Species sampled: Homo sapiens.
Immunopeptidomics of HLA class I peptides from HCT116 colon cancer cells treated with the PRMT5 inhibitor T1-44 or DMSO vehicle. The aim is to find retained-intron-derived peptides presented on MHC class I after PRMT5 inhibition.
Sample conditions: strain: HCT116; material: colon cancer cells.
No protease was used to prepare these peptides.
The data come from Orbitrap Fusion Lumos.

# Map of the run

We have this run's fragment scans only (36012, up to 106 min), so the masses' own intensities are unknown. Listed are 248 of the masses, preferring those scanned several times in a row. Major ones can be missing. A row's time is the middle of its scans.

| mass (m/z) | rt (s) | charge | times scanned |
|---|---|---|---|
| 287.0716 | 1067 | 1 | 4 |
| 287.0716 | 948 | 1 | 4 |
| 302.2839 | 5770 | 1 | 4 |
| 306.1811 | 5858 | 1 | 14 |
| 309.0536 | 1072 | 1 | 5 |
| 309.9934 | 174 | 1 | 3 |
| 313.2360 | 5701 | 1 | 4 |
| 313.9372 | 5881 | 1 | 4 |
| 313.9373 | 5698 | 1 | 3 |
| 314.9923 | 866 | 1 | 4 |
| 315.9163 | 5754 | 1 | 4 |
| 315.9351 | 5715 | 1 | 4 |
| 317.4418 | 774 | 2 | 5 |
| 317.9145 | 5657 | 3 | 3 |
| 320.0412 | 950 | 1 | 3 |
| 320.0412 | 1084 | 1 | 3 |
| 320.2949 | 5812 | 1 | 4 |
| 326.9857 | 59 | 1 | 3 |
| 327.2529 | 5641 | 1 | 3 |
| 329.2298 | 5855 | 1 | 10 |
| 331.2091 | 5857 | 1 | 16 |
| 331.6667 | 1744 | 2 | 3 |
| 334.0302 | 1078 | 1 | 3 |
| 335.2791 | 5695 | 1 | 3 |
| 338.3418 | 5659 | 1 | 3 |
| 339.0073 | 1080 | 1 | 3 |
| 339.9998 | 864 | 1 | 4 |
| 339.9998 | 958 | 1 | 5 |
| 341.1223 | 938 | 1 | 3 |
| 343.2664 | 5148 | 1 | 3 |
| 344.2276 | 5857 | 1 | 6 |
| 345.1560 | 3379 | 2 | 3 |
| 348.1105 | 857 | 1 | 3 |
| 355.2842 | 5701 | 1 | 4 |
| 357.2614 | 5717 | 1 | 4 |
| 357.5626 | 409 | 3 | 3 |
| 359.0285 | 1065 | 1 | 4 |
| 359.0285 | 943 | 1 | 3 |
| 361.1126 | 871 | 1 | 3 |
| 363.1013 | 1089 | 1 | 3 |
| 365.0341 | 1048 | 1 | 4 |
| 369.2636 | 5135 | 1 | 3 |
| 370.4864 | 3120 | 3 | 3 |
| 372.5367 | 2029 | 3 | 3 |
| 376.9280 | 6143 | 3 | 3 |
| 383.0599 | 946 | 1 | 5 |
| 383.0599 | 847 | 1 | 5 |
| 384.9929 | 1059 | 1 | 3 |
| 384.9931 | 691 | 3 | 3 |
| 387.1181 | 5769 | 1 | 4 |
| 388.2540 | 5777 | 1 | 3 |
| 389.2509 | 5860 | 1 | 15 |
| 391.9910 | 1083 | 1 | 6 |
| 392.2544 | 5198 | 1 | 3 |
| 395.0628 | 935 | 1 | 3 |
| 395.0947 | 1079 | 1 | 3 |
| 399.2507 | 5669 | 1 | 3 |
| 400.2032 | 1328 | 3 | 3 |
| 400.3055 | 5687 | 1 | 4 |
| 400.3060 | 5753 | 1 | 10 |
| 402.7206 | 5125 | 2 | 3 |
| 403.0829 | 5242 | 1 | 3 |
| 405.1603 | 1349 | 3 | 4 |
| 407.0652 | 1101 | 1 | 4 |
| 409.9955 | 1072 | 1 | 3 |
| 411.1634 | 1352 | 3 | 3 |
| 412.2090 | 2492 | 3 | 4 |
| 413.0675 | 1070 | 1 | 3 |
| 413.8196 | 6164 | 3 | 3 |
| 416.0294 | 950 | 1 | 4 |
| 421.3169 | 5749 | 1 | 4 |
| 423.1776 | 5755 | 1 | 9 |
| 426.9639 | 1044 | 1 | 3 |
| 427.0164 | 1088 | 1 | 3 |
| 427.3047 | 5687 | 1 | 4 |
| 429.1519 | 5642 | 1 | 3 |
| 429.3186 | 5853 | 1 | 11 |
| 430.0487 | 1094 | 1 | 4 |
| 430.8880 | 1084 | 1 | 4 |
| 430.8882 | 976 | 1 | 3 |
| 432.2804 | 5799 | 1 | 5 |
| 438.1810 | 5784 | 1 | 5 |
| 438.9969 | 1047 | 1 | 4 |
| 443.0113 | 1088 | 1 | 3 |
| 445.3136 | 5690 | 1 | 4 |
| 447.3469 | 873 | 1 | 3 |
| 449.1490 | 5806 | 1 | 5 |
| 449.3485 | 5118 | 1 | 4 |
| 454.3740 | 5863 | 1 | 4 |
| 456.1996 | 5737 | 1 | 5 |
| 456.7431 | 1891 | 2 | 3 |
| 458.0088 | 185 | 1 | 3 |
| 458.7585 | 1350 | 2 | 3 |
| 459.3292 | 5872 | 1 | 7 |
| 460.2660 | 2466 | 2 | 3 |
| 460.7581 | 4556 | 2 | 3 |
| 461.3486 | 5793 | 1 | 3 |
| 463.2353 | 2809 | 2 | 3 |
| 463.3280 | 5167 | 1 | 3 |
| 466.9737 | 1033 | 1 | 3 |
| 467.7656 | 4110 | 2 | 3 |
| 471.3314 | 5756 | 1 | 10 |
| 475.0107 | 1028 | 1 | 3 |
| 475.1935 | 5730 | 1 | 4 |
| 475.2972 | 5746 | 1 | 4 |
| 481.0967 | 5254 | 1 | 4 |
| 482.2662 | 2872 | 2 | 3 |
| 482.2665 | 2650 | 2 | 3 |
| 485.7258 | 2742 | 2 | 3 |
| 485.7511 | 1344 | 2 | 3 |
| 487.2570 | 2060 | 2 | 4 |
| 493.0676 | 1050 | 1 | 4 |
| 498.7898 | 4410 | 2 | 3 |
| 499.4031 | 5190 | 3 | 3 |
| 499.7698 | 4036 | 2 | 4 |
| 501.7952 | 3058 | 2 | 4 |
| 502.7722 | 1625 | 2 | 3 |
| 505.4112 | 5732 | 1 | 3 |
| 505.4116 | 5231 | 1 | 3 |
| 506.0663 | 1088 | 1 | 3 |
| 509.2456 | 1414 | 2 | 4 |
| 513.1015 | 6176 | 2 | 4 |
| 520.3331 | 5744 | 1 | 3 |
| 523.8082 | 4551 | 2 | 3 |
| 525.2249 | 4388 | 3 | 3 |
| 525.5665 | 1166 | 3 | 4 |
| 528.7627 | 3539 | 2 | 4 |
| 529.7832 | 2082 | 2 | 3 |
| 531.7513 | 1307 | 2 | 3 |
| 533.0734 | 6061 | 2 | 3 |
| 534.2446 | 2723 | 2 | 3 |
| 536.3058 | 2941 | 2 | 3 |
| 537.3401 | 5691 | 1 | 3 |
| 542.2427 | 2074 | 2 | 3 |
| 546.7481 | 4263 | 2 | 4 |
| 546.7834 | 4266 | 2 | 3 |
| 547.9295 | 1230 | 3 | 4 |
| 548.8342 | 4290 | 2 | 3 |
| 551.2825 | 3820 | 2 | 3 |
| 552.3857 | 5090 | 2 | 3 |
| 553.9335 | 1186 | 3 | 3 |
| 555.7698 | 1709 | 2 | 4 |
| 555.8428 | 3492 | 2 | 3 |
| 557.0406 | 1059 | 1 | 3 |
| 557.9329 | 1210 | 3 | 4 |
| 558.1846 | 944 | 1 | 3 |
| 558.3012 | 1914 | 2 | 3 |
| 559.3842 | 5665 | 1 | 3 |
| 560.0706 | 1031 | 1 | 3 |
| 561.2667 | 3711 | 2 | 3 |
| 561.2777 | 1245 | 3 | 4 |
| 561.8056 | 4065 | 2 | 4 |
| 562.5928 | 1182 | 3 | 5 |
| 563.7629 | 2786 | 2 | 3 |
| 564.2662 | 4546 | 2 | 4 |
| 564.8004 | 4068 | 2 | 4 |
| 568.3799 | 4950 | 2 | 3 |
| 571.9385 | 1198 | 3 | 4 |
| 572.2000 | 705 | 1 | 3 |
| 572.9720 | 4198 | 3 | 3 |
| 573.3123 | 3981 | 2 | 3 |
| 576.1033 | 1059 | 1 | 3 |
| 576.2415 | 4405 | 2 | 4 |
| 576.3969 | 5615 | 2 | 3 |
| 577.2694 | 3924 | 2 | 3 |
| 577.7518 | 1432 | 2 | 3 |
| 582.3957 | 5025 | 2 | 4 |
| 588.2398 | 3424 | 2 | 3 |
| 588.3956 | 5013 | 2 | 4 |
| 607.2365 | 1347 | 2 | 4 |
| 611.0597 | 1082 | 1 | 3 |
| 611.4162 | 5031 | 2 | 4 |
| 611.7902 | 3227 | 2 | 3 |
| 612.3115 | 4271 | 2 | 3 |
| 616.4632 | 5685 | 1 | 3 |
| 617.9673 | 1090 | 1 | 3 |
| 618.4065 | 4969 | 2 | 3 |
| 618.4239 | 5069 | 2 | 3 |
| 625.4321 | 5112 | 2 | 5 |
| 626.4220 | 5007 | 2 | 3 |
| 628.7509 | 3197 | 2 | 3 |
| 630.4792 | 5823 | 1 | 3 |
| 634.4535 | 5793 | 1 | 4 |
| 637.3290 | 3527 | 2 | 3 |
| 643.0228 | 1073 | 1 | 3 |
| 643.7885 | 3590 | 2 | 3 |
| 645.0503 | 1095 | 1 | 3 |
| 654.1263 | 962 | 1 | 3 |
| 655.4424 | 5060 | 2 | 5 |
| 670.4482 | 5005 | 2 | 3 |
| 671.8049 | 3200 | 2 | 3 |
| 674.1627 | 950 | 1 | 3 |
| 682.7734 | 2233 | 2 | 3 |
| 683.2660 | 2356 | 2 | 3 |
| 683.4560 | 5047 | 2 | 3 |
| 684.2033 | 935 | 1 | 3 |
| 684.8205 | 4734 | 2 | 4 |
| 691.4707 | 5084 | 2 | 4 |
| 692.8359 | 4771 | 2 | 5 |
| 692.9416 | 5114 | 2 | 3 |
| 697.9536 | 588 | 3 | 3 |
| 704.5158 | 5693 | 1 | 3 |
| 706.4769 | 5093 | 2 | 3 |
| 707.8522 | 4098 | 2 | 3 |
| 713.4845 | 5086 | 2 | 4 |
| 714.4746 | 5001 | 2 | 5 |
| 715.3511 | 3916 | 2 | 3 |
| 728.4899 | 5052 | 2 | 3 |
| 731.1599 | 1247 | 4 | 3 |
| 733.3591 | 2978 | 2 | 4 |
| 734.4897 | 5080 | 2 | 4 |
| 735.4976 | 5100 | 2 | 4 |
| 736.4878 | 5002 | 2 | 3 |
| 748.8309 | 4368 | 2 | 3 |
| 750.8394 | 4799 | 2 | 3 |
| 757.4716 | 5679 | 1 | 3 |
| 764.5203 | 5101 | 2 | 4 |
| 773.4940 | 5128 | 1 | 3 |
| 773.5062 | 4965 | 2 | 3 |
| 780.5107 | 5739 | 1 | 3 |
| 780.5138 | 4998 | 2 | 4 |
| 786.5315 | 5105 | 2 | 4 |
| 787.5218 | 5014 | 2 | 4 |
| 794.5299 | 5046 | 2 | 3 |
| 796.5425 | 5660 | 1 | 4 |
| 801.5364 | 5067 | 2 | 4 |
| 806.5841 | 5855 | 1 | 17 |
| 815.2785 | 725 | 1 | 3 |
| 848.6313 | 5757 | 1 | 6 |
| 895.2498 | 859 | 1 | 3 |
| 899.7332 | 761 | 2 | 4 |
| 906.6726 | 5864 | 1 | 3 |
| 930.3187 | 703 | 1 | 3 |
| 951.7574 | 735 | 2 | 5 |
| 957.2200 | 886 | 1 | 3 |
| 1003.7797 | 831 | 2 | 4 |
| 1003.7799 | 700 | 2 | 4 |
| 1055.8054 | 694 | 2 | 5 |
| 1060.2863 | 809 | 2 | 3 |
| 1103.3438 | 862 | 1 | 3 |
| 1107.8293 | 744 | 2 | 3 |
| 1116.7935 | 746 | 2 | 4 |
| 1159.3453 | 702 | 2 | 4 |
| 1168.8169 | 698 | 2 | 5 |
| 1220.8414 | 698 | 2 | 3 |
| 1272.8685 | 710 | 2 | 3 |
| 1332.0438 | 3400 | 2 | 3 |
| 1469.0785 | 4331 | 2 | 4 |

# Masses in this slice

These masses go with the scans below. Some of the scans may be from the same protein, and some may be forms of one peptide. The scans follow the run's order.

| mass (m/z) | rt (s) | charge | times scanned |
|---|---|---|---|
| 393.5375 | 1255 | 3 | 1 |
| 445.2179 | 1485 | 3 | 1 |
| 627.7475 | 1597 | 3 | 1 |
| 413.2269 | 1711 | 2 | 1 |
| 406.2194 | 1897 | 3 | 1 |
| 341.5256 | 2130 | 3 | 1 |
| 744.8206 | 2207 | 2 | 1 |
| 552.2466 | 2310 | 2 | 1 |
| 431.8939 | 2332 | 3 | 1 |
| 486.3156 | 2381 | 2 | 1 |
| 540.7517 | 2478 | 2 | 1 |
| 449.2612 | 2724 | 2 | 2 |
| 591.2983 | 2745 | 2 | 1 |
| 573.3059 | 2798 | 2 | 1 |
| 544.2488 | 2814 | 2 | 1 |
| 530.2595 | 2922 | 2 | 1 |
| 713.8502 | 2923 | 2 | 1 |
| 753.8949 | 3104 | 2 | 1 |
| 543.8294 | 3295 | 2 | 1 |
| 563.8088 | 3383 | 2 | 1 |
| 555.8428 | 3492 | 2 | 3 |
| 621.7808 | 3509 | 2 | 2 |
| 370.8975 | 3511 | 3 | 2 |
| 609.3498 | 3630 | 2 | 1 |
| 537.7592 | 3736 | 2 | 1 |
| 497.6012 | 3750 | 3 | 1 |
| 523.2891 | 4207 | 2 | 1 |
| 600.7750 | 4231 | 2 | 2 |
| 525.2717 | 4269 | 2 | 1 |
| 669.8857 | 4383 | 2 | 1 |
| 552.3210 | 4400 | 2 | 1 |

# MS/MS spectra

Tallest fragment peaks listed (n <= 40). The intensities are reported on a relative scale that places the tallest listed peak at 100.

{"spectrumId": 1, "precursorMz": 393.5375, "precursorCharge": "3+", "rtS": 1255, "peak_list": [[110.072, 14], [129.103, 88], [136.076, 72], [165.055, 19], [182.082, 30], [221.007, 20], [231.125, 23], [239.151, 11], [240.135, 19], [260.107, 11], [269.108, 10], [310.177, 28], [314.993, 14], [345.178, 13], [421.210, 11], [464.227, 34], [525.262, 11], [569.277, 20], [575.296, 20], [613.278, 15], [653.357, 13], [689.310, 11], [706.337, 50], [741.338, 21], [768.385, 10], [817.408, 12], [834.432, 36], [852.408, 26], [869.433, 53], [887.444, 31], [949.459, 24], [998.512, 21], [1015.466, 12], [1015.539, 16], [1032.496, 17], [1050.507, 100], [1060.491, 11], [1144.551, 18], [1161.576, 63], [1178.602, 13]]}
Peak assignments: [(182.082, "y1"), (310.177, "y2"), (569.277, "y4"), (706.337, "y5"), (834.432, "y6"), (949.459, "y7"), (1050.507, "y8"), (345.178, "b3"), (869.433, "b7"), (421.210, "y3-NH3"), (689.310, "y5-NH3"), (817.408, "y6-NH3"), (1032.496, "y8-H2O"), (852.408, "b7-NH3"), (1178.602, "precursor"), (260.107, "MQ internal"), (269.108, "HM internal"), (525.262, "KHMQ internal"), (110.072, "imm H"), (136.076, "imm Y")]
Plausible peptides:
* KTDKHMQKY, probability 99%
From: Zinc finger homeobox protein 4 (ZFHX4, Q86UP3)

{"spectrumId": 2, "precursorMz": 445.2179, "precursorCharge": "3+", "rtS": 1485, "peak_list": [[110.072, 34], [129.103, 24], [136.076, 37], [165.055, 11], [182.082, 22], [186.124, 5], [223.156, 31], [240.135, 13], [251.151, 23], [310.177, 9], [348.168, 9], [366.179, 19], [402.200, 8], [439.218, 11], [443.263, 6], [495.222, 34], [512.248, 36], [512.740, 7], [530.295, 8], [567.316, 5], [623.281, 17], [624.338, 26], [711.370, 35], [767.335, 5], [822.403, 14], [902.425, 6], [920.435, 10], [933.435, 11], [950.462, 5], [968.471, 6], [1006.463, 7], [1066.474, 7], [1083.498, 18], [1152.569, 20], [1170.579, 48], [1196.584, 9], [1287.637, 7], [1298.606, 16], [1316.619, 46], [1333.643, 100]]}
Peak assignments: [(182.082, "y1"), (310.177, "y2"), (439.218, "y3"), (567.316, "y4"), (624.338, "y5"), (711.370, "y6"), (968.471, "y8"), (1083.498, "y9"), (1196.584, "y10"), (251.151, "b2"), (366.179, "b3"), (495.222, "b4"), (623.281, "b5"), (767.335, "b7"), (512.740, "b9²⁺"), (1152.569, "b10"), (822.403, "y7-NH3"), (950.462, "y8-H2O"), (1066.474, "y9-NH3"), (348.168, "b3-H2O"), (1006.463, "b9-H2O"), (223.156, "a2"), (1333.643, "precursor"), (186.124, "GK internal"), (402.200, "SGKE internal"), (443.263, "GKEK internal"), (110.072, "imm H"), (136.076, "imm Y")]
Plausible peptides:
* HIDEQSGKEKY, probability 99%
From: DNA-directed RNA polymerase III subunit RPC1 (POLR3A, O14802)

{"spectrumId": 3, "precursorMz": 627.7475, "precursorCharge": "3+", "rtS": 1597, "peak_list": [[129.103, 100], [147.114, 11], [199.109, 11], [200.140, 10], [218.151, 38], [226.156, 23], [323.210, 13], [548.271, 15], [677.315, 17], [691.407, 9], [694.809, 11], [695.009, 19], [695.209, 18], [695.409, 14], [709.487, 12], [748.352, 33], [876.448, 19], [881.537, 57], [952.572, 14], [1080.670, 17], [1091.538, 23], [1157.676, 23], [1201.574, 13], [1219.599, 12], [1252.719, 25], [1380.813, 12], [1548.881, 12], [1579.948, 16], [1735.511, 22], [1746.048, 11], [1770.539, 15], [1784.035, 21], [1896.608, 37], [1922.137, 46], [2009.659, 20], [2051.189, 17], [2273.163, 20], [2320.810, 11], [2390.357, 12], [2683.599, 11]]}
Peak assignments: none made
Plausible peptides: no reliable match

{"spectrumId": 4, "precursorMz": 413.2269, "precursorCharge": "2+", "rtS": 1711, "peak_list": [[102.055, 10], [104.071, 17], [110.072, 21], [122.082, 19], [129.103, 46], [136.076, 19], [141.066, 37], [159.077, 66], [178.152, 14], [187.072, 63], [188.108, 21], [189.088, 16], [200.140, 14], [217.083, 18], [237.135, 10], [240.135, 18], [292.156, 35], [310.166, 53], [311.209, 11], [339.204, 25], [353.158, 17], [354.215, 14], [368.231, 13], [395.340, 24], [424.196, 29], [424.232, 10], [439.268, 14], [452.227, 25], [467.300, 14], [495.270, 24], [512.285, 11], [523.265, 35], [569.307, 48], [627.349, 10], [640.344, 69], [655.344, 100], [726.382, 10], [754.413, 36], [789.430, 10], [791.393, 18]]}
Peak assignments: none made
Plausible peptides: no confident match

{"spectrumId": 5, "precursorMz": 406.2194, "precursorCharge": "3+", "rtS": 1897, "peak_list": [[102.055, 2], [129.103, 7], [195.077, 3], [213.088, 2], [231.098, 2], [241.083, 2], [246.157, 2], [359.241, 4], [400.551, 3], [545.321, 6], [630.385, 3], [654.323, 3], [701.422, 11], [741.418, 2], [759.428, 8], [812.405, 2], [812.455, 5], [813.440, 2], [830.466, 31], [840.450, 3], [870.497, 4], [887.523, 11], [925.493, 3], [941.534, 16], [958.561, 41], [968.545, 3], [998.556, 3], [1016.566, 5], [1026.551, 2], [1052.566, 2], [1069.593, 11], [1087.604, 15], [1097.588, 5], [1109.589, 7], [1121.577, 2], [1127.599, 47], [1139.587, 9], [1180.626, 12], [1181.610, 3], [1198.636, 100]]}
Peak assignments: [(246.157, "y2"), (359.241, "y3"), (545.321, "y4"), (701.422, "y5"), (830.466, "y6"), (958.561, "y7"), (1087.604, "y8"), (1127.599, "b8"), (812.455, "y6-H2O"), (813.440, "y6-NH3"), (941.534, "y7-NH3"), (1069.593, "y8-H2O"), (241.083, "b2-H2O"), (654.323, "b5-H2O"), (1109.589, "b8-H2O"), (102.055, "a1"), (231.098, "a2")]
Plausible peptides:
* EEKERWIRA, probability 99%
From: Arf-GAP with GTPase, ANK repeat and PH domain-containing protein 1 (AGAP1, Q9UPQ3) (or a close relative)

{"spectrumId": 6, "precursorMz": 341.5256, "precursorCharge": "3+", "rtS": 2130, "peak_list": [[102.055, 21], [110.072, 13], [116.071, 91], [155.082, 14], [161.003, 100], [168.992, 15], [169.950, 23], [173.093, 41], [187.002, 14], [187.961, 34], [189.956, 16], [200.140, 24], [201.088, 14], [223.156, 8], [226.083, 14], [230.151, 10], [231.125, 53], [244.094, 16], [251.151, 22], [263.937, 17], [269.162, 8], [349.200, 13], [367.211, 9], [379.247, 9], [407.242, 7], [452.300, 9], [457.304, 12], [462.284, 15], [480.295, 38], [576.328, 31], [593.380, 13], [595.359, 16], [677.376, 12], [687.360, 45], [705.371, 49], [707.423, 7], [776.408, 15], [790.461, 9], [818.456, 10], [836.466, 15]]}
Peak assignments: [(116.071, "y1"), (595.359, "y5"), (201.088, "b2"), (776.408, "b7-H2O"), (173.093, "a2"), (349.200, "TKH-H2O internal"), (367.211, "TKH internal"), (379.247, "KHL internal"), (480.295, "ITKH internal"), (102.055, "imm E"), (110.072, "imm H")]
Plausible peptides:
* AENITKHLP, probability 90%
From: Arginine--tRNA ligase, cytoplasmic (RARS1, P54136)

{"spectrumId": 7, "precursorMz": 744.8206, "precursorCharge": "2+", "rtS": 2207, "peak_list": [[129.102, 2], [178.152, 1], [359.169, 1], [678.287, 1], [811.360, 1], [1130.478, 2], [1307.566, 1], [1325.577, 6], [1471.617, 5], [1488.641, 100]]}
Peak assignments: [(811.360, "y6"), (1130.478, "y9"), (359.169, "b3"), (678.287, "b6"), (1307.566, "b11"), (1488.641, "precursor")]
Plausible peptides:
* RSDGFDEESQRY, probability 90%
From: Uncharacterized protein NKAPD1 (NKAPD1, Q6ZUT1)

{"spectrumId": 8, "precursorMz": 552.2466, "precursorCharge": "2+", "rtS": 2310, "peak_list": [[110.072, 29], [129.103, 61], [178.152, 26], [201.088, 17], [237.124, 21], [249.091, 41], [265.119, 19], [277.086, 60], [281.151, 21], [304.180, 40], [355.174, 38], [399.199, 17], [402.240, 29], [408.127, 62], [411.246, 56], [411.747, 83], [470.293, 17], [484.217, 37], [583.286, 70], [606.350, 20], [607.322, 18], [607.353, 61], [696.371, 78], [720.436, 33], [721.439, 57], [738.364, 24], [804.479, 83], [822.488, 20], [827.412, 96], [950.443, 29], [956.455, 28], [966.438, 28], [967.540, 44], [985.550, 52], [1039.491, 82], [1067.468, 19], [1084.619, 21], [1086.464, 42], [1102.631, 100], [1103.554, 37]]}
Peak assignments: [(355.174, "y3"), (484.217, "y4"), (583.286, "y5"), (696.371, "y6"), (827.412, "y7"), (956.455, "y8"), (277.086, "b2"), (408.127, "b3"), (201.088, "y2-NH3"), (950.443, "b8-CH4SO"), (249.091, "a2"), (110.072, "imm H")]
Plausible peptides:
* M(+15.99)EMLVEHQA, probability 99%
From: 26S proteasome non-ATPase regulatory subunit 13 (PSMD13, Q9UNM6)

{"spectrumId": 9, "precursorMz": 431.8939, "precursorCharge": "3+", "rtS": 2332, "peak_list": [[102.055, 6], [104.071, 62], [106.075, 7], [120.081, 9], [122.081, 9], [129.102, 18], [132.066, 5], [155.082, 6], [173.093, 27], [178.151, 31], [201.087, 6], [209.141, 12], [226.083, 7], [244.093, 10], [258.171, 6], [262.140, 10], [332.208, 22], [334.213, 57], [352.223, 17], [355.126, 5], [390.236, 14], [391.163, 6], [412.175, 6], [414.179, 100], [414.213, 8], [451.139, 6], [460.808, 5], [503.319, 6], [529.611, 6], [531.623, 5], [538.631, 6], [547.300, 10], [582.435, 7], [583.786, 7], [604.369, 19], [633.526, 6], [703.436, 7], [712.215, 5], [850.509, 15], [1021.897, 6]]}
Peak assignments: [(262.140, "y2"), (390.236, "y3"), (503.319, "y4"), (604.369, "y5"), (703.436, "y6"), (352.223, "y6²⁺"), (850.509, "y7"), (547.300, "y9²⁺"), (201.087, "b2"), (173.093, "a2"), (391.163, "NEF internal"), (102.055, "imm E"), (120.081, "imm F")]
Plausible peptides:
* AENEFVTIKKD, probability 60%
* AENEFVTLKKD, probability 40%
Leucine and isoleucine cannot be told apart here.
From: Keratin, type II cytoskeletal 1 (KRT1, P04264) (or a close relative), a common contaminant

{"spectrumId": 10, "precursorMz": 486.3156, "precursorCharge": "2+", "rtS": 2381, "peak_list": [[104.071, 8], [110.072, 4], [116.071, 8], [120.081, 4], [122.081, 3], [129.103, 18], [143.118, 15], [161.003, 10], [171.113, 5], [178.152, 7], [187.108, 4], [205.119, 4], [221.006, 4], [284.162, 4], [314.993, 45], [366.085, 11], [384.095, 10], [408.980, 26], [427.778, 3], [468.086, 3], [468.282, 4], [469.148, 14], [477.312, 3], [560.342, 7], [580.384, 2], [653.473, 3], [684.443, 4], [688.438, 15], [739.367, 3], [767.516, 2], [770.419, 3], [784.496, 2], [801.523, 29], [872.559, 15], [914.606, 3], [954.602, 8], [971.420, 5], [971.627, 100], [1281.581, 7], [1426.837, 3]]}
Peak assignments: [(205.119, "y2"), (560.342, "y5"), (688.438, "y6"), (801.523, "y7"), (914.606, "y8"), (171.113, "b2"), (653.473, "b6"), (767.516, "b7"), (427.778, "b8²⁺"), (187.108, "y2-H2O"), (784.496, "y7-NH3"), (143.118, "a2"), (477.312, "precursor-H2O²⁺"), (971.627, "precursor")]
Plausible peptides:
* GLLKKINSV, probability 99%
From: Anoctamin-1 (ANO1, Q5XXA6)

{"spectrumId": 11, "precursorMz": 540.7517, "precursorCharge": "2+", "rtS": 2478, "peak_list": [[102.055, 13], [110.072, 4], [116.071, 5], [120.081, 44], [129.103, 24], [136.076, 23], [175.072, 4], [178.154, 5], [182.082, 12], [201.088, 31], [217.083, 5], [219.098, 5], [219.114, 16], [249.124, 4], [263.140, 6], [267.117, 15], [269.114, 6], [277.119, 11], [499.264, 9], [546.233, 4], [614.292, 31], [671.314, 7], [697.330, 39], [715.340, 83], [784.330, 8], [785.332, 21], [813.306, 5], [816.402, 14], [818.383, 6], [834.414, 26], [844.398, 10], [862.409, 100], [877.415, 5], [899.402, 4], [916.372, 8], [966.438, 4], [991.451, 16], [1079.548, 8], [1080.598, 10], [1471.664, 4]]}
Peak assignments: [(219.098, "y2"), (499.264, "b4"), (614.292, "b5"), (715.340, "b6"), (862.409, "b7"), (991.451, "b8"), (201.088, "y2-H2O"), (697.330, "b6-H2O"), (844.398, "b7-H2O"), (834.414, "a7"), (217.083, "DT internal"), (249.124, "TF internal"), (277.119, "FE internal"), (102.055, "imm E"), (120.081, "imm F")]
Plausible peptides:
* RENVDTFEA, probability 99%
From: Serine/threonine-protein kinase PRP4 homolog (PRP4K, Q13523)

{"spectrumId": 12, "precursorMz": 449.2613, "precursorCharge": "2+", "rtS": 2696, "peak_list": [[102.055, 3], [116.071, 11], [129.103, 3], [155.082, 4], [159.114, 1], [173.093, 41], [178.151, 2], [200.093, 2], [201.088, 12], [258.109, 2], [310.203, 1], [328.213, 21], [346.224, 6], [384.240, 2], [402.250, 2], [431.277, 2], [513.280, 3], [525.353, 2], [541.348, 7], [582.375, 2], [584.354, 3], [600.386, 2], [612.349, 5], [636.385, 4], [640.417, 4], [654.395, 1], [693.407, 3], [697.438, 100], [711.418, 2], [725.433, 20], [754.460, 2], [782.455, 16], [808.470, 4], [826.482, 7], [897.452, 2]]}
Peak assignments: [(116.071, "y1"), (173.093, "y2"), (541.348, "y5"), (640.417, "y6"), (697.438, "y7"), (826.482, "y8"), (201.088, "b2"), (258.109, "b3"), (513.280, "b5"), (612.349, "b6"), (725.433, "b7"), (782.455, "b8"), (155.082, "y2-H2O"), (808.470, "y8-H2O"), (584.354, "a6"), (754.460, "a8"), (102.055, "imm E")]
Plausible peptides:
* AEGVRVLGP, probability 99%
From: Dihydroorotate dehydrogenase (quinone), mitochondrial (DHODH, Q02127)

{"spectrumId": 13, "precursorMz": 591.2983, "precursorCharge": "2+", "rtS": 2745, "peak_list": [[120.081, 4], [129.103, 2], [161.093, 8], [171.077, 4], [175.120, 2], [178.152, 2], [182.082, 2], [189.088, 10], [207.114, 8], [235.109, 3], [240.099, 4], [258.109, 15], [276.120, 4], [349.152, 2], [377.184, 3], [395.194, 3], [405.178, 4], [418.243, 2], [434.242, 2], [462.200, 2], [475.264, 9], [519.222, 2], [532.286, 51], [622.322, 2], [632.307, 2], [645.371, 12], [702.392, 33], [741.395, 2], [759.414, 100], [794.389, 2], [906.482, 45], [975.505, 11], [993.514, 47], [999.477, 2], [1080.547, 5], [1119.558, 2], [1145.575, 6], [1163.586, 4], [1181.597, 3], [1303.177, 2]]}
Peak assignments: [(175.120, "y1"), (418.243, "y4"), (475.264, "y5"), (532.286, "y6"), (645.371, "y7"), (702.392, "y8"), (759.414, "y9"), (906.482, "y10"), (993.514, "y11"), (1080.547, "y12"), (189.088, "b2"), (276.120, "b3"), (975.505, "y11-H2O"), (171.077, "b2-H2O"), (258.109, "b3-H2O"), (405.178, "b4-H2O"), (462.200, "b5-H2O"), (519.222, "b6-H2O"), (632.307, "b7-H2O"), (161.093, "a2"), (1181.597, "precursor"), (207.114, "SF-CO internal"), (235.109, "SF internal"), (349.152, "SFGG internal"), (120.081, "imm F")]
Plausible peptides:
* TSSFGGLGGGSVR, probability 99%
From: Keratin, type I cytoskeletal 19 (KRT19, P08727) (or a close relative)

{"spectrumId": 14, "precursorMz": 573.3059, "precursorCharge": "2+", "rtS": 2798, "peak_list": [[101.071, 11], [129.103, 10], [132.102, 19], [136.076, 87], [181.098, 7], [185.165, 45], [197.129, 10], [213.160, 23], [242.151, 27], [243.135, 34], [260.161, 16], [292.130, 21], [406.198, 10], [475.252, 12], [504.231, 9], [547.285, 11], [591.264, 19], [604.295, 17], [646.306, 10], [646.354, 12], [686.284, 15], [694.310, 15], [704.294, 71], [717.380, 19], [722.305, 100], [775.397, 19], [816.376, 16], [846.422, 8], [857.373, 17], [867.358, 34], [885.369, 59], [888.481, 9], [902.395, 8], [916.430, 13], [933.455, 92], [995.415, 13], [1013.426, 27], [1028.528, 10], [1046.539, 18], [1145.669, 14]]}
Peak assignments: [(475.252, "y4"), (604.295, "y5"), (717.380, "y6"), (846.422, "y7"), (933.455, "y8"), (1046.539, "y9"), (213.160, "b2"), (1028.528, "b9"), (916.430, "y8-NH3"), (185.165, "a2")]
Plausible peptides:
* VLSEIEKNDV, probability 99%
From: Endothelial PAS domain-containing protein 1 (EPAS1, Q99814)

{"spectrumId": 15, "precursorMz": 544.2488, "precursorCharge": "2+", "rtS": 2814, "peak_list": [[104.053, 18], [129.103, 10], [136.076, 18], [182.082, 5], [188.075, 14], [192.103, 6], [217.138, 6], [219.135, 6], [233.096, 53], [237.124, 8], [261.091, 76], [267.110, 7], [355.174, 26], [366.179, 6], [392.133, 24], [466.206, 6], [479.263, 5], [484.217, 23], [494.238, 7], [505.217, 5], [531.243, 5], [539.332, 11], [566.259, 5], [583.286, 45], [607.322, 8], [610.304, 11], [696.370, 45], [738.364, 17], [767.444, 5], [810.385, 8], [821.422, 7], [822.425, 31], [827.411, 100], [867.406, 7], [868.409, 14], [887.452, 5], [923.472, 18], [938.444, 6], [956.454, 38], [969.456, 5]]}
Against scan 8, the neutral mass is about 16.00 Da lighter. Shared peaks include that scan's y3, y4, y5, y6, y7 and y8. Moved by the same mass: that scan's b2 to 261.091, b3 to 392.133.
Peak assignments: [(355.174, "y3"), (484.217, "y4"), (583.286, "y5"), (696.370, "y6"), (827.411, "y7"), (956.454, "y8"), (261.091, "b2"), (392.133, "b3"), (505.217, "b4"), (466.206, "y4-H2O"), (566.259, "y5-NH3"), (810.385, "y7-NH3"), (938.444, "y8-H2O"), (233.096, "a2"), (267.110, "EH internal"), (366.179, "VEH internal"), (479.263, "LVEH internal"), (494.238, "VEHQ internal"), (104.053, "imm M")]
Plausible peptides:
* MEMLVEHQA, probability 99%
From: 26S proteasome non-ATPase regulatory subunit 13 (PSMD13, Q9UNM6)

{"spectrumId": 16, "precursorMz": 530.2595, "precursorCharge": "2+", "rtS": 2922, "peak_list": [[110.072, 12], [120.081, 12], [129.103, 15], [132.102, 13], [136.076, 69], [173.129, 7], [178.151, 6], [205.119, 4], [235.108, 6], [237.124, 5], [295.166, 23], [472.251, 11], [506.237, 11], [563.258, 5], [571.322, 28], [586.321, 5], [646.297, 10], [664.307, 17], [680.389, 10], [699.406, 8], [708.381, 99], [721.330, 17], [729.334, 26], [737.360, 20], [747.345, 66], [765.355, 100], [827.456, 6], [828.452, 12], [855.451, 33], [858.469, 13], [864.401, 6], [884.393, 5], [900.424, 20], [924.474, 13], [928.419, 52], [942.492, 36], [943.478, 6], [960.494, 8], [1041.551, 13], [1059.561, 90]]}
Peak assignments: [(132.102, "y1"), (295.166, "y2"), (506.237, "b4"), (563.258, "b5"), (664.307, "b6"), (765.355, "b7"), (928.419, "b8"), (646.297, "b6-H2O"), (747.345, "b7-H2O"), (737.360, "a7"), (900.424, "a8"), (235.108, "AY internal"), (136.076, "imm Y")]
Plausible peptides:
* RAYDGTTYL, probability 95%
From: Ubiquitin carboxyl-terminal hydrolase 39 (USP39, Q53GS9)

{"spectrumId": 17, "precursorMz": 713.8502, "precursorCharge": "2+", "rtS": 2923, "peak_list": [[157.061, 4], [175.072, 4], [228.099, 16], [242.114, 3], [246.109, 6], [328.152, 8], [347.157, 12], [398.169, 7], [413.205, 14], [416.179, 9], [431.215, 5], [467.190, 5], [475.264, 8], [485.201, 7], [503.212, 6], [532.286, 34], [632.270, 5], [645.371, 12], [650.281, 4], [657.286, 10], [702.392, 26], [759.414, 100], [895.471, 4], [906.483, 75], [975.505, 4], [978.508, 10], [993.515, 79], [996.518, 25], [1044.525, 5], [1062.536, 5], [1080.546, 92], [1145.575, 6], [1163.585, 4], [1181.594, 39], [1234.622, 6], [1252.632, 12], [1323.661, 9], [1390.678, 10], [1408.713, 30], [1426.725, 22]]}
Compared with scan 13, this peptide measures about 245.10 Da heavier. The peaks in common include scan 13's y5, y6, y7, y8, y9, y10, y11 and y12.
Peak assignments: [(475.264, "y5"), (532.286, "y6"), (645.371, "y7"), (702.392, "y8"), (759.414, "y9"), (906.483, "y10"), (993.515, "y11"), (1080.546, "y12"), (1181.594, "y13"), (1252.632, "y14"), (175.072, "b2"), (246.109, "b3"), (347.157, "b4"), (975.505, "y11-H2O"), (1062.536, "y12-H2O"), (1163.585, "y13-H2O"), (1234.622, "y14-H2O"), (157.061, "b2-H2O"), (228.099, "b3-H2O"), (416.179, "b5-H2O"), (503.212, "b6-H2O"), (650.281, "b7-H2O")]
Plausible peptides:
* SSATSSFGGLGGGSVR, probability 99%
From: Keratin, type I cytoskeletal 19 (KRT19, P08727) (or a close relative)

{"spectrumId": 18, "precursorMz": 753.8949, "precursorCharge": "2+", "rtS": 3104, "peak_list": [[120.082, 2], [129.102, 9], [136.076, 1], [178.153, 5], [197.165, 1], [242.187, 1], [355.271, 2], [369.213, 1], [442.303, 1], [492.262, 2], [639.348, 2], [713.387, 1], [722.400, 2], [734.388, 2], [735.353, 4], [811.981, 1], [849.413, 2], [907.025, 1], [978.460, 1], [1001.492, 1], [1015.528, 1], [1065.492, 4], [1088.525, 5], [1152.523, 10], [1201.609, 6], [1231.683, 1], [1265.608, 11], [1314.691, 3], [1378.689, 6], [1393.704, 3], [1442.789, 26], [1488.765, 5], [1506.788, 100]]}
Peak assignments: [(492.262, "y4"), (734.388, "y6"), (849.413, "y7"), (978.460, "y8"), (1065.492, "y9"), (1152.523, "y10"), (1265.608, "y11"), (1378.689, "y12"), (242.187, "b2"), (355.271, "b3"), (442.303, "b4"), (1015.528, "b9"), (1001.492, "y9-CH4SO"), (1088.525, "y10-CH4SO"), (1201.609, "y11-CH4SO"), (1314.691, "y12-CH4SO"), (1506.788, "precursor")]
Plausible peptides:
* KLLSSEDIEGM(+15.99)RL, probability 99%
From: Methionine aminopeptidase 1 (METAP1, P53582)

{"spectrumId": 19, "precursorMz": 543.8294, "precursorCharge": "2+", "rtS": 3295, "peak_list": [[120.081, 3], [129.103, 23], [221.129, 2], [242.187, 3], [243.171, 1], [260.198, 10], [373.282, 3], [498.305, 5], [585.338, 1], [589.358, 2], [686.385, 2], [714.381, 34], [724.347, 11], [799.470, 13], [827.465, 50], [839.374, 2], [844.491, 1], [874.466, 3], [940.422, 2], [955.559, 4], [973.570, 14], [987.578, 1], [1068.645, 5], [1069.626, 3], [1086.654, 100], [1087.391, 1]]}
Peak assignments: [(260.198, "y2"), (373.282, "y3"), (589.358, "y5"), (498.305, "b4"), (585.338, "b5"), (714.381, "b6"), (827.465, "b7"), (955.559, "b8"), (242.187, "y2-H2O"), (243.171, "y2-NH3"), (686.385, "a6"), (799.470, "a7"), (1086.654, "precursor")]
Plausible peptides:
* RLLDSEIKI, probability 99%
From: 26S proteasome regulatory subunit 6A (PSMC3, P17980)

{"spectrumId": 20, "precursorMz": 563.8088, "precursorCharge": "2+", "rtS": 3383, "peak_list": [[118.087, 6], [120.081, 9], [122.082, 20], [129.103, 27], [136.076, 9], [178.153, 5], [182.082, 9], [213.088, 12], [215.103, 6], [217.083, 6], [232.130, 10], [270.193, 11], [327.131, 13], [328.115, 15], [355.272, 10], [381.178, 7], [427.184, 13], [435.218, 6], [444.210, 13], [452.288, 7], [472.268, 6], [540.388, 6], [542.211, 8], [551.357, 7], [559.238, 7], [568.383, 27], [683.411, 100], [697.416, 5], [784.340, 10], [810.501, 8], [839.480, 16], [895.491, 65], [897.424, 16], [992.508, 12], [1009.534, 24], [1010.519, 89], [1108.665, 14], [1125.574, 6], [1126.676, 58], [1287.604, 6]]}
Peak assignments: [(118.087, "y1"), (232.130, "y2"), (444.210, "y4"), (559.238, "y5"), (355.272, "b3"), (568.383, "b5"), (683.411, "b6"), (895.491, "b8"), (1009.534, "b9"), (215.103, "y2-NH3"), (427.184, "y4-NH3"), (542.211, "y5-NH3"), (452.288, "b4-NH3"), (551.357, "b5-NH3"), (992.508, "b9-NH3"), (540.388, "a5"), (213.088, "DP internal"), (327.131, "PDN internal"), (328.115, "DPD internal")]
Plausible peptides:
* KLLNVDPDNV, probability 99%
From: Growth arrest and DNA damage-inducible protein GADD45 alpha (GADD45A, P24522)

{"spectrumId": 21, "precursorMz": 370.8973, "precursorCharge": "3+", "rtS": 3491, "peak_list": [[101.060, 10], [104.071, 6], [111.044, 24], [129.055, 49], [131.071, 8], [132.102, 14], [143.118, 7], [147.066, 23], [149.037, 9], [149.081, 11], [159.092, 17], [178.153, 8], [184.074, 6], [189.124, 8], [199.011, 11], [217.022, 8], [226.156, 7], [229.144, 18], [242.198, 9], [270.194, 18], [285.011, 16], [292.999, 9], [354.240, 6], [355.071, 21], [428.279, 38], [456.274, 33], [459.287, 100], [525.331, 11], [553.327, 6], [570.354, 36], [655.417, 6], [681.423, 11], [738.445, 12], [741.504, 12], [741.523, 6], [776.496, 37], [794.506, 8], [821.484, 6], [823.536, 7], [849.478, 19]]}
Peak assignments: [(132.102, "y1"), (189.124, "y2"), (655.417, "y6"), (270.194, "b2"), (456.274, "b3"), (553.327, "b4"), (681.423, "b5"), (794.506, "b6"), (776.496, "b6-H2O"), (242.198, "a2"), (428.279, "a3"), (525.331, "a4"), (159.092, "imm W")]
Plausible peptides:
* RLWPKIQGL, probability 99%
From: DNA damage-inducible transcript 4 protein (DDIT4, Q9NX09)

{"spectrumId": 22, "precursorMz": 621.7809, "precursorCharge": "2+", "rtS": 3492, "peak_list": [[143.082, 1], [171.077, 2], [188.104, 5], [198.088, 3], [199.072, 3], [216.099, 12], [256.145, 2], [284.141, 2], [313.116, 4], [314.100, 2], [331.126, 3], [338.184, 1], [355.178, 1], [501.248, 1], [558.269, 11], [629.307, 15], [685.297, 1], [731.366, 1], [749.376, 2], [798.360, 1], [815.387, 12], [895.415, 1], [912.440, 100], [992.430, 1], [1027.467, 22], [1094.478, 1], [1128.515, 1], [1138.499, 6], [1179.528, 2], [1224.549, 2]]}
Peak assignments: [(338.184, "y2"), (501.248, "y3"), (558.269, "y4"), (629.307, "y5"), (815.387, "y6"), (912.440, "y7"), (1027.467, "y8"), (1128.515, "y9"), (216.099, "b2"), (331.126, "b3"), (685.297, "b6"), (798.360, "y6-NH3"), (895.415, "y7-NH3"), (198.088, "b2-H2O"), (199.072, "b2-NH3"), (313.116, "b3-H2O"), (314.100, "b3-NH3"), (188.104, "a2"), (256.145, "PW-CO internal"), (284.141, "PW internal"), (355.178, "PWA internal"), (731.366, "PWAGYR internal")]
Plausible peptides:
* NTDPWAGYRY, probability 99%
From: Methionine aminopeptidase 1 (METAP1, P53582)

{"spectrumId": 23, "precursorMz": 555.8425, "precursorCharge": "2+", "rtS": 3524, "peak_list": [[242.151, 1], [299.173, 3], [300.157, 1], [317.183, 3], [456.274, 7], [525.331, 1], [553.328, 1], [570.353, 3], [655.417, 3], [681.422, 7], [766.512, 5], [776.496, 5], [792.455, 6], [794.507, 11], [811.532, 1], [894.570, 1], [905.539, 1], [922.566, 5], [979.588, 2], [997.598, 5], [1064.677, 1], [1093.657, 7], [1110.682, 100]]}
Same neutral mass as scan 21, at another charge. The peaks in common include scan 21's b3, b4, b5, b6 and y6.
Peak assignments: [(317.183, "y3"), (655.417, "y6"), (456.274, "b3"), (553.328, "b4"), (681.422, "b5"), (794.507, "b6"), (922.566, "b7"), (979.588, "b8"), (299.173, "y3-H2O"), (300.157, "y3-NH3"), (776.496, "b6-H2O"), (905.539, "b7-NH3"), (525.331, "a4"), (766.512, "a6"), (894.570, "a7"), (1110.682, "precursor")]
Plausible peptides:
* RLWPKIQGL, probability 99%
From: DNA damage-inducible transcript 4 protein (DDIT4, Q9NX09)

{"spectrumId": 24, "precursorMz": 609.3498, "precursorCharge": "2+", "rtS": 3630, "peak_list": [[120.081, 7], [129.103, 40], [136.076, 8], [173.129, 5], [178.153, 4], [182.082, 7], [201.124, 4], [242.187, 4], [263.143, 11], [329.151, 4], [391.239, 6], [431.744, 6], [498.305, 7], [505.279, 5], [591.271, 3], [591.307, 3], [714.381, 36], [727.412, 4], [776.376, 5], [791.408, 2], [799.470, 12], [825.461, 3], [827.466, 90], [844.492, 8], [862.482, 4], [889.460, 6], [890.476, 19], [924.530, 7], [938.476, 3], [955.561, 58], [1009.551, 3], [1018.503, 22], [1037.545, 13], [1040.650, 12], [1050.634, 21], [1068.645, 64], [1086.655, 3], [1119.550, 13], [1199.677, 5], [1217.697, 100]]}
Compared with scan 19, the neutral mass is about 131.04 Da heavier. The peaks in common include that scan's b4, b6, b7 and b8. Moved by the same mass: that scan's y2 to 391.239 (y3 here).
Peak assignments: [(263.143, "y2"), (391.239, "y3"), (498.305, "b4"), (714.381, "b6"), (827.466, "b7"), (955.561, "b8"), (1068.645, "b9"), (1050.634, "b9-H2O"), (799.470, "a7"), (1040.650, "a9"), (1217.697, "precursor"), (242.187, "IK internal")]
Plausible peptides:
* RLLDSEIKIM, probability 99%
From: 26S proteasome regulatory subunit 6A (PSMC3, P17980)

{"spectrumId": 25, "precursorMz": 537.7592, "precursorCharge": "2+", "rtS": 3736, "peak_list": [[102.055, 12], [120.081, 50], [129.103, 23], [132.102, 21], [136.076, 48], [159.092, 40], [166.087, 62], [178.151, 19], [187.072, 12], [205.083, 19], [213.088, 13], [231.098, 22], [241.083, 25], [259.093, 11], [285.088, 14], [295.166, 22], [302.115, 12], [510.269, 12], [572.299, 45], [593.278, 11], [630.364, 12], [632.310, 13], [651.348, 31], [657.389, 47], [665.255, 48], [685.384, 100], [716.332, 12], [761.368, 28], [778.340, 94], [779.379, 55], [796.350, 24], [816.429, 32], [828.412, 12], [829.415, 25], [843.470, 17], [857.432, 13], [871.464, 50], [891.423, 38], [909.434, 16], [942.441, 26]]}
Peak assignments: [(166.087, "y1"), (630.364, "y5"), (816.429, "y7"), (259.093, "b2"), (796.350, "b7"), (909.434, "b8"), (241.083, "b2-H2O"), (665.255, "b6-H2O"), (778.340, "b7-H2O"), (891.423, "b8-H2O"), (102.055, "a1"), (231.098, "a2"), (120.081, "imm F")]
Plausible peptides:
* EEGETHLIF, probability 99%
From: Peptide-N(4)-(N-acetyl-beta-glucosaminyl)asparagine amidase (NGLY1, Q96IV0)

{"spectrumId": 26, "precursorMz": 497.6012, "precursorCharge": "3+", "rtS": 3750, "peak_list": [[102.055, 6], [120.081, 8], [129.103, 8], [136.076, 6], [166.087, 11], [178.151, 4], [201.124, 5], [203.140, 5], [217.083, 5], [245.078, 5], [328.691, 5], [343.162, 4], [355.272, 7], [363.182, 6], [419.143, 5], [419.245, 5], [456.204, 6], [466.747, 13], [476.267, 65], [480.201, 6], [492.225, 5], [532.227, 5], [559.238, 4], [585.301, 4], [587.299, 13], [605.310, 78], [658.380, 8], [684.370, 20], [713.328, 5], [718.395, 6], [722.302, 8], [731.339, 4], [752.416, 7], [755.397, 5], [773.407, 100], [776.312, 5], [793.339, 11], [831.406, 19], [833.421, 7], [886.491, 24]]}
Against scan 18, the neutral mass is about 15.99 Da lighter. The peaks in common include that scan's b3. Moved by the same mass: scan 18's y4 to 476.267, y6 to 718.395, y7 to 833.421.
Peak assignments: [(419.245, "y3"), (476.267, "y4"), (605.310, "y5"), (718.395, "y6"), (833.421, "y7"), (355.272, "b3"), (658.380, "b6"), (773.407, "b7"), (886.491, "b8"), (587.299, "y5-H2O"), (755.397, "b7-H2O"), (201.124, "LS internal"), (217.083, "SE internal"), (245.078, "ED internal"), (419.143, "SSED internal"), (102.055, "imm E")]
Plausible peptides:
* KLLSSEDIEGMRL, probability 99%
From: Methionine aminopeptidase 1 (METAP1, P53582)

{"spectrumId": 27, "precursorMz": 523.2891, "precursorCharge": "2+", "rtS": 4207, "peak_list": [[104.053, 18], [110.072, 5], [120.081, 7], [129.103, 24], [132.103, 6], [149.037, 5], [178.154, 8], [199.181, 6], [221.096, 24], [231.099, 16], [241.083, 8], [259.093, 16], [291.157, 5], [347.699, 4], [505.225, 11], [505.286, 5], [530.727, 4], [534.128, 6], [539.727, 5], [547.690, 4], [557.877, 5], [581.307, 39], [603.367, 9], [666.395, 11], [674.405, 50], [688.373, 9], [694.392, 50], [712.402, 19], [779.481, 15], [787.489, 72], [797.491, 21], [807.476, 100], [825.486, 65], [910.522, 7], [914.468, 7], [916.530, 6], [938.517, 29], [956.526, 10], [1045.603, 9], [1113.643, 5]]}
Peak assignments: [(221.096, "y2"), (603.367, "y5"), (674.405, "y6"), (787.489, "y7"), (916.530, "y8"), (259.093, "b2"), (712.402, "b6"), (825.486, "b7"), (956.526, "b8"), (241.083, "b2-H2O"), (581.307, "b5-H2O"), (291.157, "b5-H2O²⁺"), (694.392, "b6-H2O"), (347.699, "b6-H2O²⁺"), (807.476, "b7-H2O"), (938.517, "b8-H2O"), (231.099, "a2"), (797.491, "a7"), (104.053, "imm M")]
Plausible peptides:
* EEIARLLMA, probability 99%
From: Coiled-coil domain-containing protein 50 (CCDC50, Q8IVM0)

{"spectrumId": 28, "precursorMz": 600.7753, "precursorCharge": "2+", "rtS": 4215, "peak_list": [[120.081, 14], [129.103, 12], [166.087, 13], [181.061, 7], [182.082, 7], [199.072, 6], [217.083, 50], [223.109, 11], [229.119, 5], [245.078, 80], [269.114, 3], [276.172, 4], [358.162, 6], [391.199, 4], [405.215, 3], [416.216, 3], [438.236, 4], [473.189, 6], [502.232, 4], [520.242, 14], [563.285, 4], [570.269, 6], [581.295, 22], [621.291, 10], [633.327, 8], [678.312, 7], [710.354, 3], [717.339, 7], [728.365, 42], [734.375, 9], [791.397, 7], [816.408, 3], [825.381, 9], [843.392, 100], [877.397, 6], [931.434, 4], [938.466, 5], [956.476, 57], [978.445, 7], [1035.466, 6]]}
Peak assignments: [(166.087, "y1"), (223.109, "y2"), (581.295, "y5"), (728.365, "y6"), (843.392, "y7"), (956.476, "y8"), (245.078, "b2"), (358.162, "b3"), (473.189, "b4"), (877.397, "b7"), (978.445, "b8"), (1035.466, "b9"), (563.285, "y5-H2O"), (710.354, "y6-H2O"), (825.381, "y7-H2O"), (938.466, "y8-H2O"), (217.083, "a2"), (229.119, "ID internal"), (276.172, "FK internal"), (391.199, "DFK internal"), (405.215, "FKE internal"), (416.216, "KETG internal"), (520.242, "DFKE internal"), (120.081, "imm F")]
Plausible peptides:
* DEIDFKETGF, probability 99%
From: Serine/threonine-protein phosphatase 6 regulatory subunit 3 (PPP6R3, Q5H9R7)

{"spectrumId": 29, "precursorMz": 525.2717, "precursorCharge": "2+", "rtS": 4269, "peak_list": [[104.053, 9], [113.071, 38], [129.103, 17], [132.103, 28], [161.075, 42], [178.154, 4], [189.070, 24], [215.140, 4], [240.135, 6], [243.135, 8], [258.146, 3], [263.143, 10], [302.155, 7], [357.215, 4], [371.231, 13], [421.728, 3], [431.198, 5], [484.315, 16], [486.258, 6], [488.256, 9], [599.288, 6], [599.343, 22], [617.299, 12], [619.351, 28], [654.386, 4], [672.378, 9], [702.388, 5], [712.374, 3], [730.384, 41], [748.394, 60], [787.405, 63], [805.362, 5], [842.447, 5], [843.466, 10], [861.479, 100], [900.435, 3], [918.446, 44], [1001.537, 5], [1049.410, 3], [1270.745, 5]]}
Peak assignments: [(132.103, "y1"), (263.143, "y2"), (619.351, "y5"), (748.394, "y6"), (861.479, "y7"), (189.070, "b2"), (302.155, "b3"), (431.198, "b4"), (672.378, "b6"), (787.405, "b7"), (918.446, "b8"), (730.384, "y6-H2O"), (843.466, "y7-H2O"), (900.435, "b8-H2O"), (161.075, "a2"), (215.140, "LE-CO internal"), (240.135, "EK-H2O internal"), (243.135, "LE internal"), (258.146, "EK internal"), (357.215, "KID internal"), (371.231, "LEK internal"), (484.315, "LEKI internal"), (486.258, "EKID internal"), (488.256, "KIDM internal"), (104.053, "imm M")]
Plausible peptides:
* GMLEKIDMI, probability 99%
From: RNA-binding protein 12 (RBM12, Q9NTZ6)

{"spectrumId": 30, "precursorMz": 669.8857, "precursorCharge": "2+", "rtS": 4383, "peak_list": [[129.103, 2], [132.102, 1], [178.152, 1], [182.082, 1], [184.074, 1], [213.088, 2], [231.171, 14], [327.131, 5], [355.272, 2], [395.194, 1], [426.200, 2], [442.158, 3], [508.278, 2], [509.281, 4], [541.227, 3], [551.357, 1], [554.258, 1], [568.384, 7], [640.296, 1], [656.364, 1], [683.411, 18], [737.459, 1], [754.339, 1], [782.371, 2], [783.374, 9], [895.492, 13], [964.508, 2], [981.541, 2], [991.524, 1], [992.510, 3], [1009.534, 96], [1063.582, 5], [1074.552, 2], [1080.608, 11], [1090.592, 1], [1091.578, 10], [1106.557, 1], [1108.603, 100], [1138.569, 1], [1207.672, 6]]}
Relative to scan 20, this peptide measures about 212.15 Da heavier. Shared peaks include that scan's b3, b5, b6, b8 and b9. Shifted by that mass: scan 20's y4 to 656.364 (y6 here).
Peak assignments: [(132.102, "y1"), (231.171, "y2"), (656.364, "y6"), (355.272, "b3"), (568.384, "b5"), (683.411, "b6"), (895.492, "b8"), (1009.534, "b9"), (1108.603, "b10"), (1207.672, "b11"), (551.357, "b5-NH3"), (991.524, "b9-H2O"), (992.510, "b9-NH3"), (1090.592, "b10-H2O"), (1091.578, "b10-NH3"), (981.541, "a9"), (1080.608, "a10"), (213.088, "DP internal"), (327.131, "PDN internal"), (426.200, "NVDP internal"), (442.158, "DPDN internal")]
Plausible peptides:
* KLLNVDPDNVVL, probability 99%
From: Growth arrest and DNA damage-inducible protein GADD45 alpha (GADD45A, P24522)

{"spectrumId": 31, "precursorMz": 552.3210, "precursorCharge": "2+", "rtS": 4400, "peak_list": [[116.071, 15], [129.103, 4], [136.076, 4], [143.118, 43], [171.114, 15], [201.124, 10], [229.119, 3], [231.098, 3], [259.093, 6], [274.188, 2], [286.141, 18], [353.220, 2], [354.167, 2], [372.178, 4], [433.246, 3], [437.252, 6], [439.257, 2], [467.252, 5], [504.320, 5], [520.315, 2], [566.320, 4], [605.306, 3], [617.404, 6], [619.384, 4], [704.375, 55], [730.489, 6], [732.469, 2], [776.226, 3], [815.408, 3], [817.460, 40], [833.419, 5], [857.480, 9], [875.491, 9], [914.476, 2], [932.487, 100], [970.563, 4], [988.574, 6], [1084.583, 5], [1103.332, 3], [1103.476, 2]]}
Peak assignments: [(116.071, "y1"), (520.315, "y4"), (619.384, "y5"), (732.469, "y6"), (259.093, "b2"), (372.178, "b3"), (875.491, "b7"), (988.574, "b8"), (354.167, "b3-H2O"), (467.252, "b4-H2O"), (566.320, "b5-H2O"), (857.480, "b7-H2O"), (970.563, "b8-H2O"), (231.098, "a2"), (136.076, "imm Y")]
Plausible peptides:
* EELIVKYLP, probability 99%
From: LON peptidase N-terminal domain and RING finger protein 1 (LONRF1, Q17RB8)

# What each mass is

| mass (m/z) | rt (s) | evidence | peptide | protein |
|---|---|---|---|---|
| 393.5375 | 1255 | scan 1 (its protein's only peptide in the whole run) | KTDKHMQKY | ZFHX4 (rests on one peptide) |
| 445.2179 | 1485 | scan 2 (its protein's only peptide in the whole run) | HIDEQSGKEKY | POLR3A (rests on one peptide) |
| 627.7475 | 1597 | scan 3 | not assigned | - |
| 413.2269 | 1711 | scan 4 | not assigned | - |
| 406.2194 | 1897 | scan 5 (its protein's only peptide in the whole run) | EEKERWIRA | AGAP1 (or a close relative) (rests on one peptide) |
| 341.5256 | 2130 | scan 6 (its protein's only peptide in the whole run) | AENITKHLP | RARS1 (rests on one peptide) |
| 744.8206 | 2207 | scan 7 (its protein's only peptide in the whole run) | RSDGFDEESQRY | NKAPD1 (rests on one peptide) |
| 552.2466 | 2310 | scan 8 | M(+15.99)EMLVEHQA | PSMD13 |
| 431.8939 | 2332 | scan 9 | AENEFVTIKKD (I or L uncertain) | KRT1 (or a close relative), a contaminant |
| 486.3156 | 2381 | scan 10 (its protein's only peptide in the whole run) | GLLKKINSV | ANO1 (rests on one peptide) |
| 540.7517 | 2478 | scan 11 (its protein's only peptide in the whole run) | RENVDTFEA | PRP4K (rests on one peptide) |
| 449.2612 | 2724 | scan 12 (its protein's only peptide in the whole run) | AEGVRVLGP | DHODH (rests on one peptide) |
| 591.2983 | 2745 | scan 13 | TSSFGGLGGGSVR | KRT19 (or a close relative) |
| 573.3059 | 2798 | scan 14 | VLSEIEKNDV | EPAS1 |
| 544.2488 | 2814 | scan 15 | MEMLVEHQA | PSMD13 |
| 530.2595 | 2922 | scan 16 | RAYDGTTYL | USP39 |
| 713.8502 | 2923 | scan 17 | SSATSSFGGLGGGSVR | KRT19 (or a close relative) |
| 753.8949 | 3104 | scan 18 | KLLSSEDIEGM(+15.99)RL | METAP1 |
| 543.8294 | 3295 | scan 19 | RLLDSEIKI | PSMC3 |
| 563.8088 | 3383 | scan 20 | KLLNVDPDNV | GADD45A |
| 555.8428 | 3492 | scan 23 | RLWPKIQGL | DDIT4 |
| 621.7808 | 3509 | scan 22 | NTDPWAGYRY | METAP1 |
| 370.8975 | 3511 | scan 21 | RLWPKIQGL | DDIT4 |
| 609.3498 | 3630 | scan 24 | RLLDSEIKIM | PSMC3 |
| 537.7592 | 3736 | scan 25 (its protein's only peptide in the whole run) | EEGETHLIF | NGLY1 (rests on one peptide) |
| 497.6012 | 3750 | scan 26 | KLLSSEDIEGMRL | METAP1 |
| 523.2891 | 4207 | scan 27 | EEIARLLMA | CCDC50 |
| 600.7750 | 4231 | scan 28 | DEIDFKETGF | PPP6R3 |
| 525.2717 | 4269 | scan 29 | GMLEKIDMI | RBM12 |
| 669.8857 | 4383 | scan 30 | KLLNVDPDNVVL | GADD45A |
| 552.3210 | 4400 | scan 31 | EELIVKYLP | LONRF1 |

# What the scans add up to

- Scans 13 and 17: 2 peptides of Keratin, type I cytoskeletal 19 (KRT19, P08727). These scans cover residues 9-24 of its 400 residues.
- Scans 18, 22 and 26: 2 peptides of Methionine aminopeptidase 1 (METAP1, P53582). These scans cover residues 74-83 and 129-141 of its 386 residues.
- Scans 19 and 24: 2 peptides of 26S proteasome regulatory subunit 6A (PSMC3, P17980). These scans cover residues 46-55 of its 439 residues.
- Scans 20 and 30: 2 peptides of Growth arrest and DNA damage-inducible protein GADD45 alpha (GADD45A, P24522). These scans cover residues 45-56 of its 165 residues.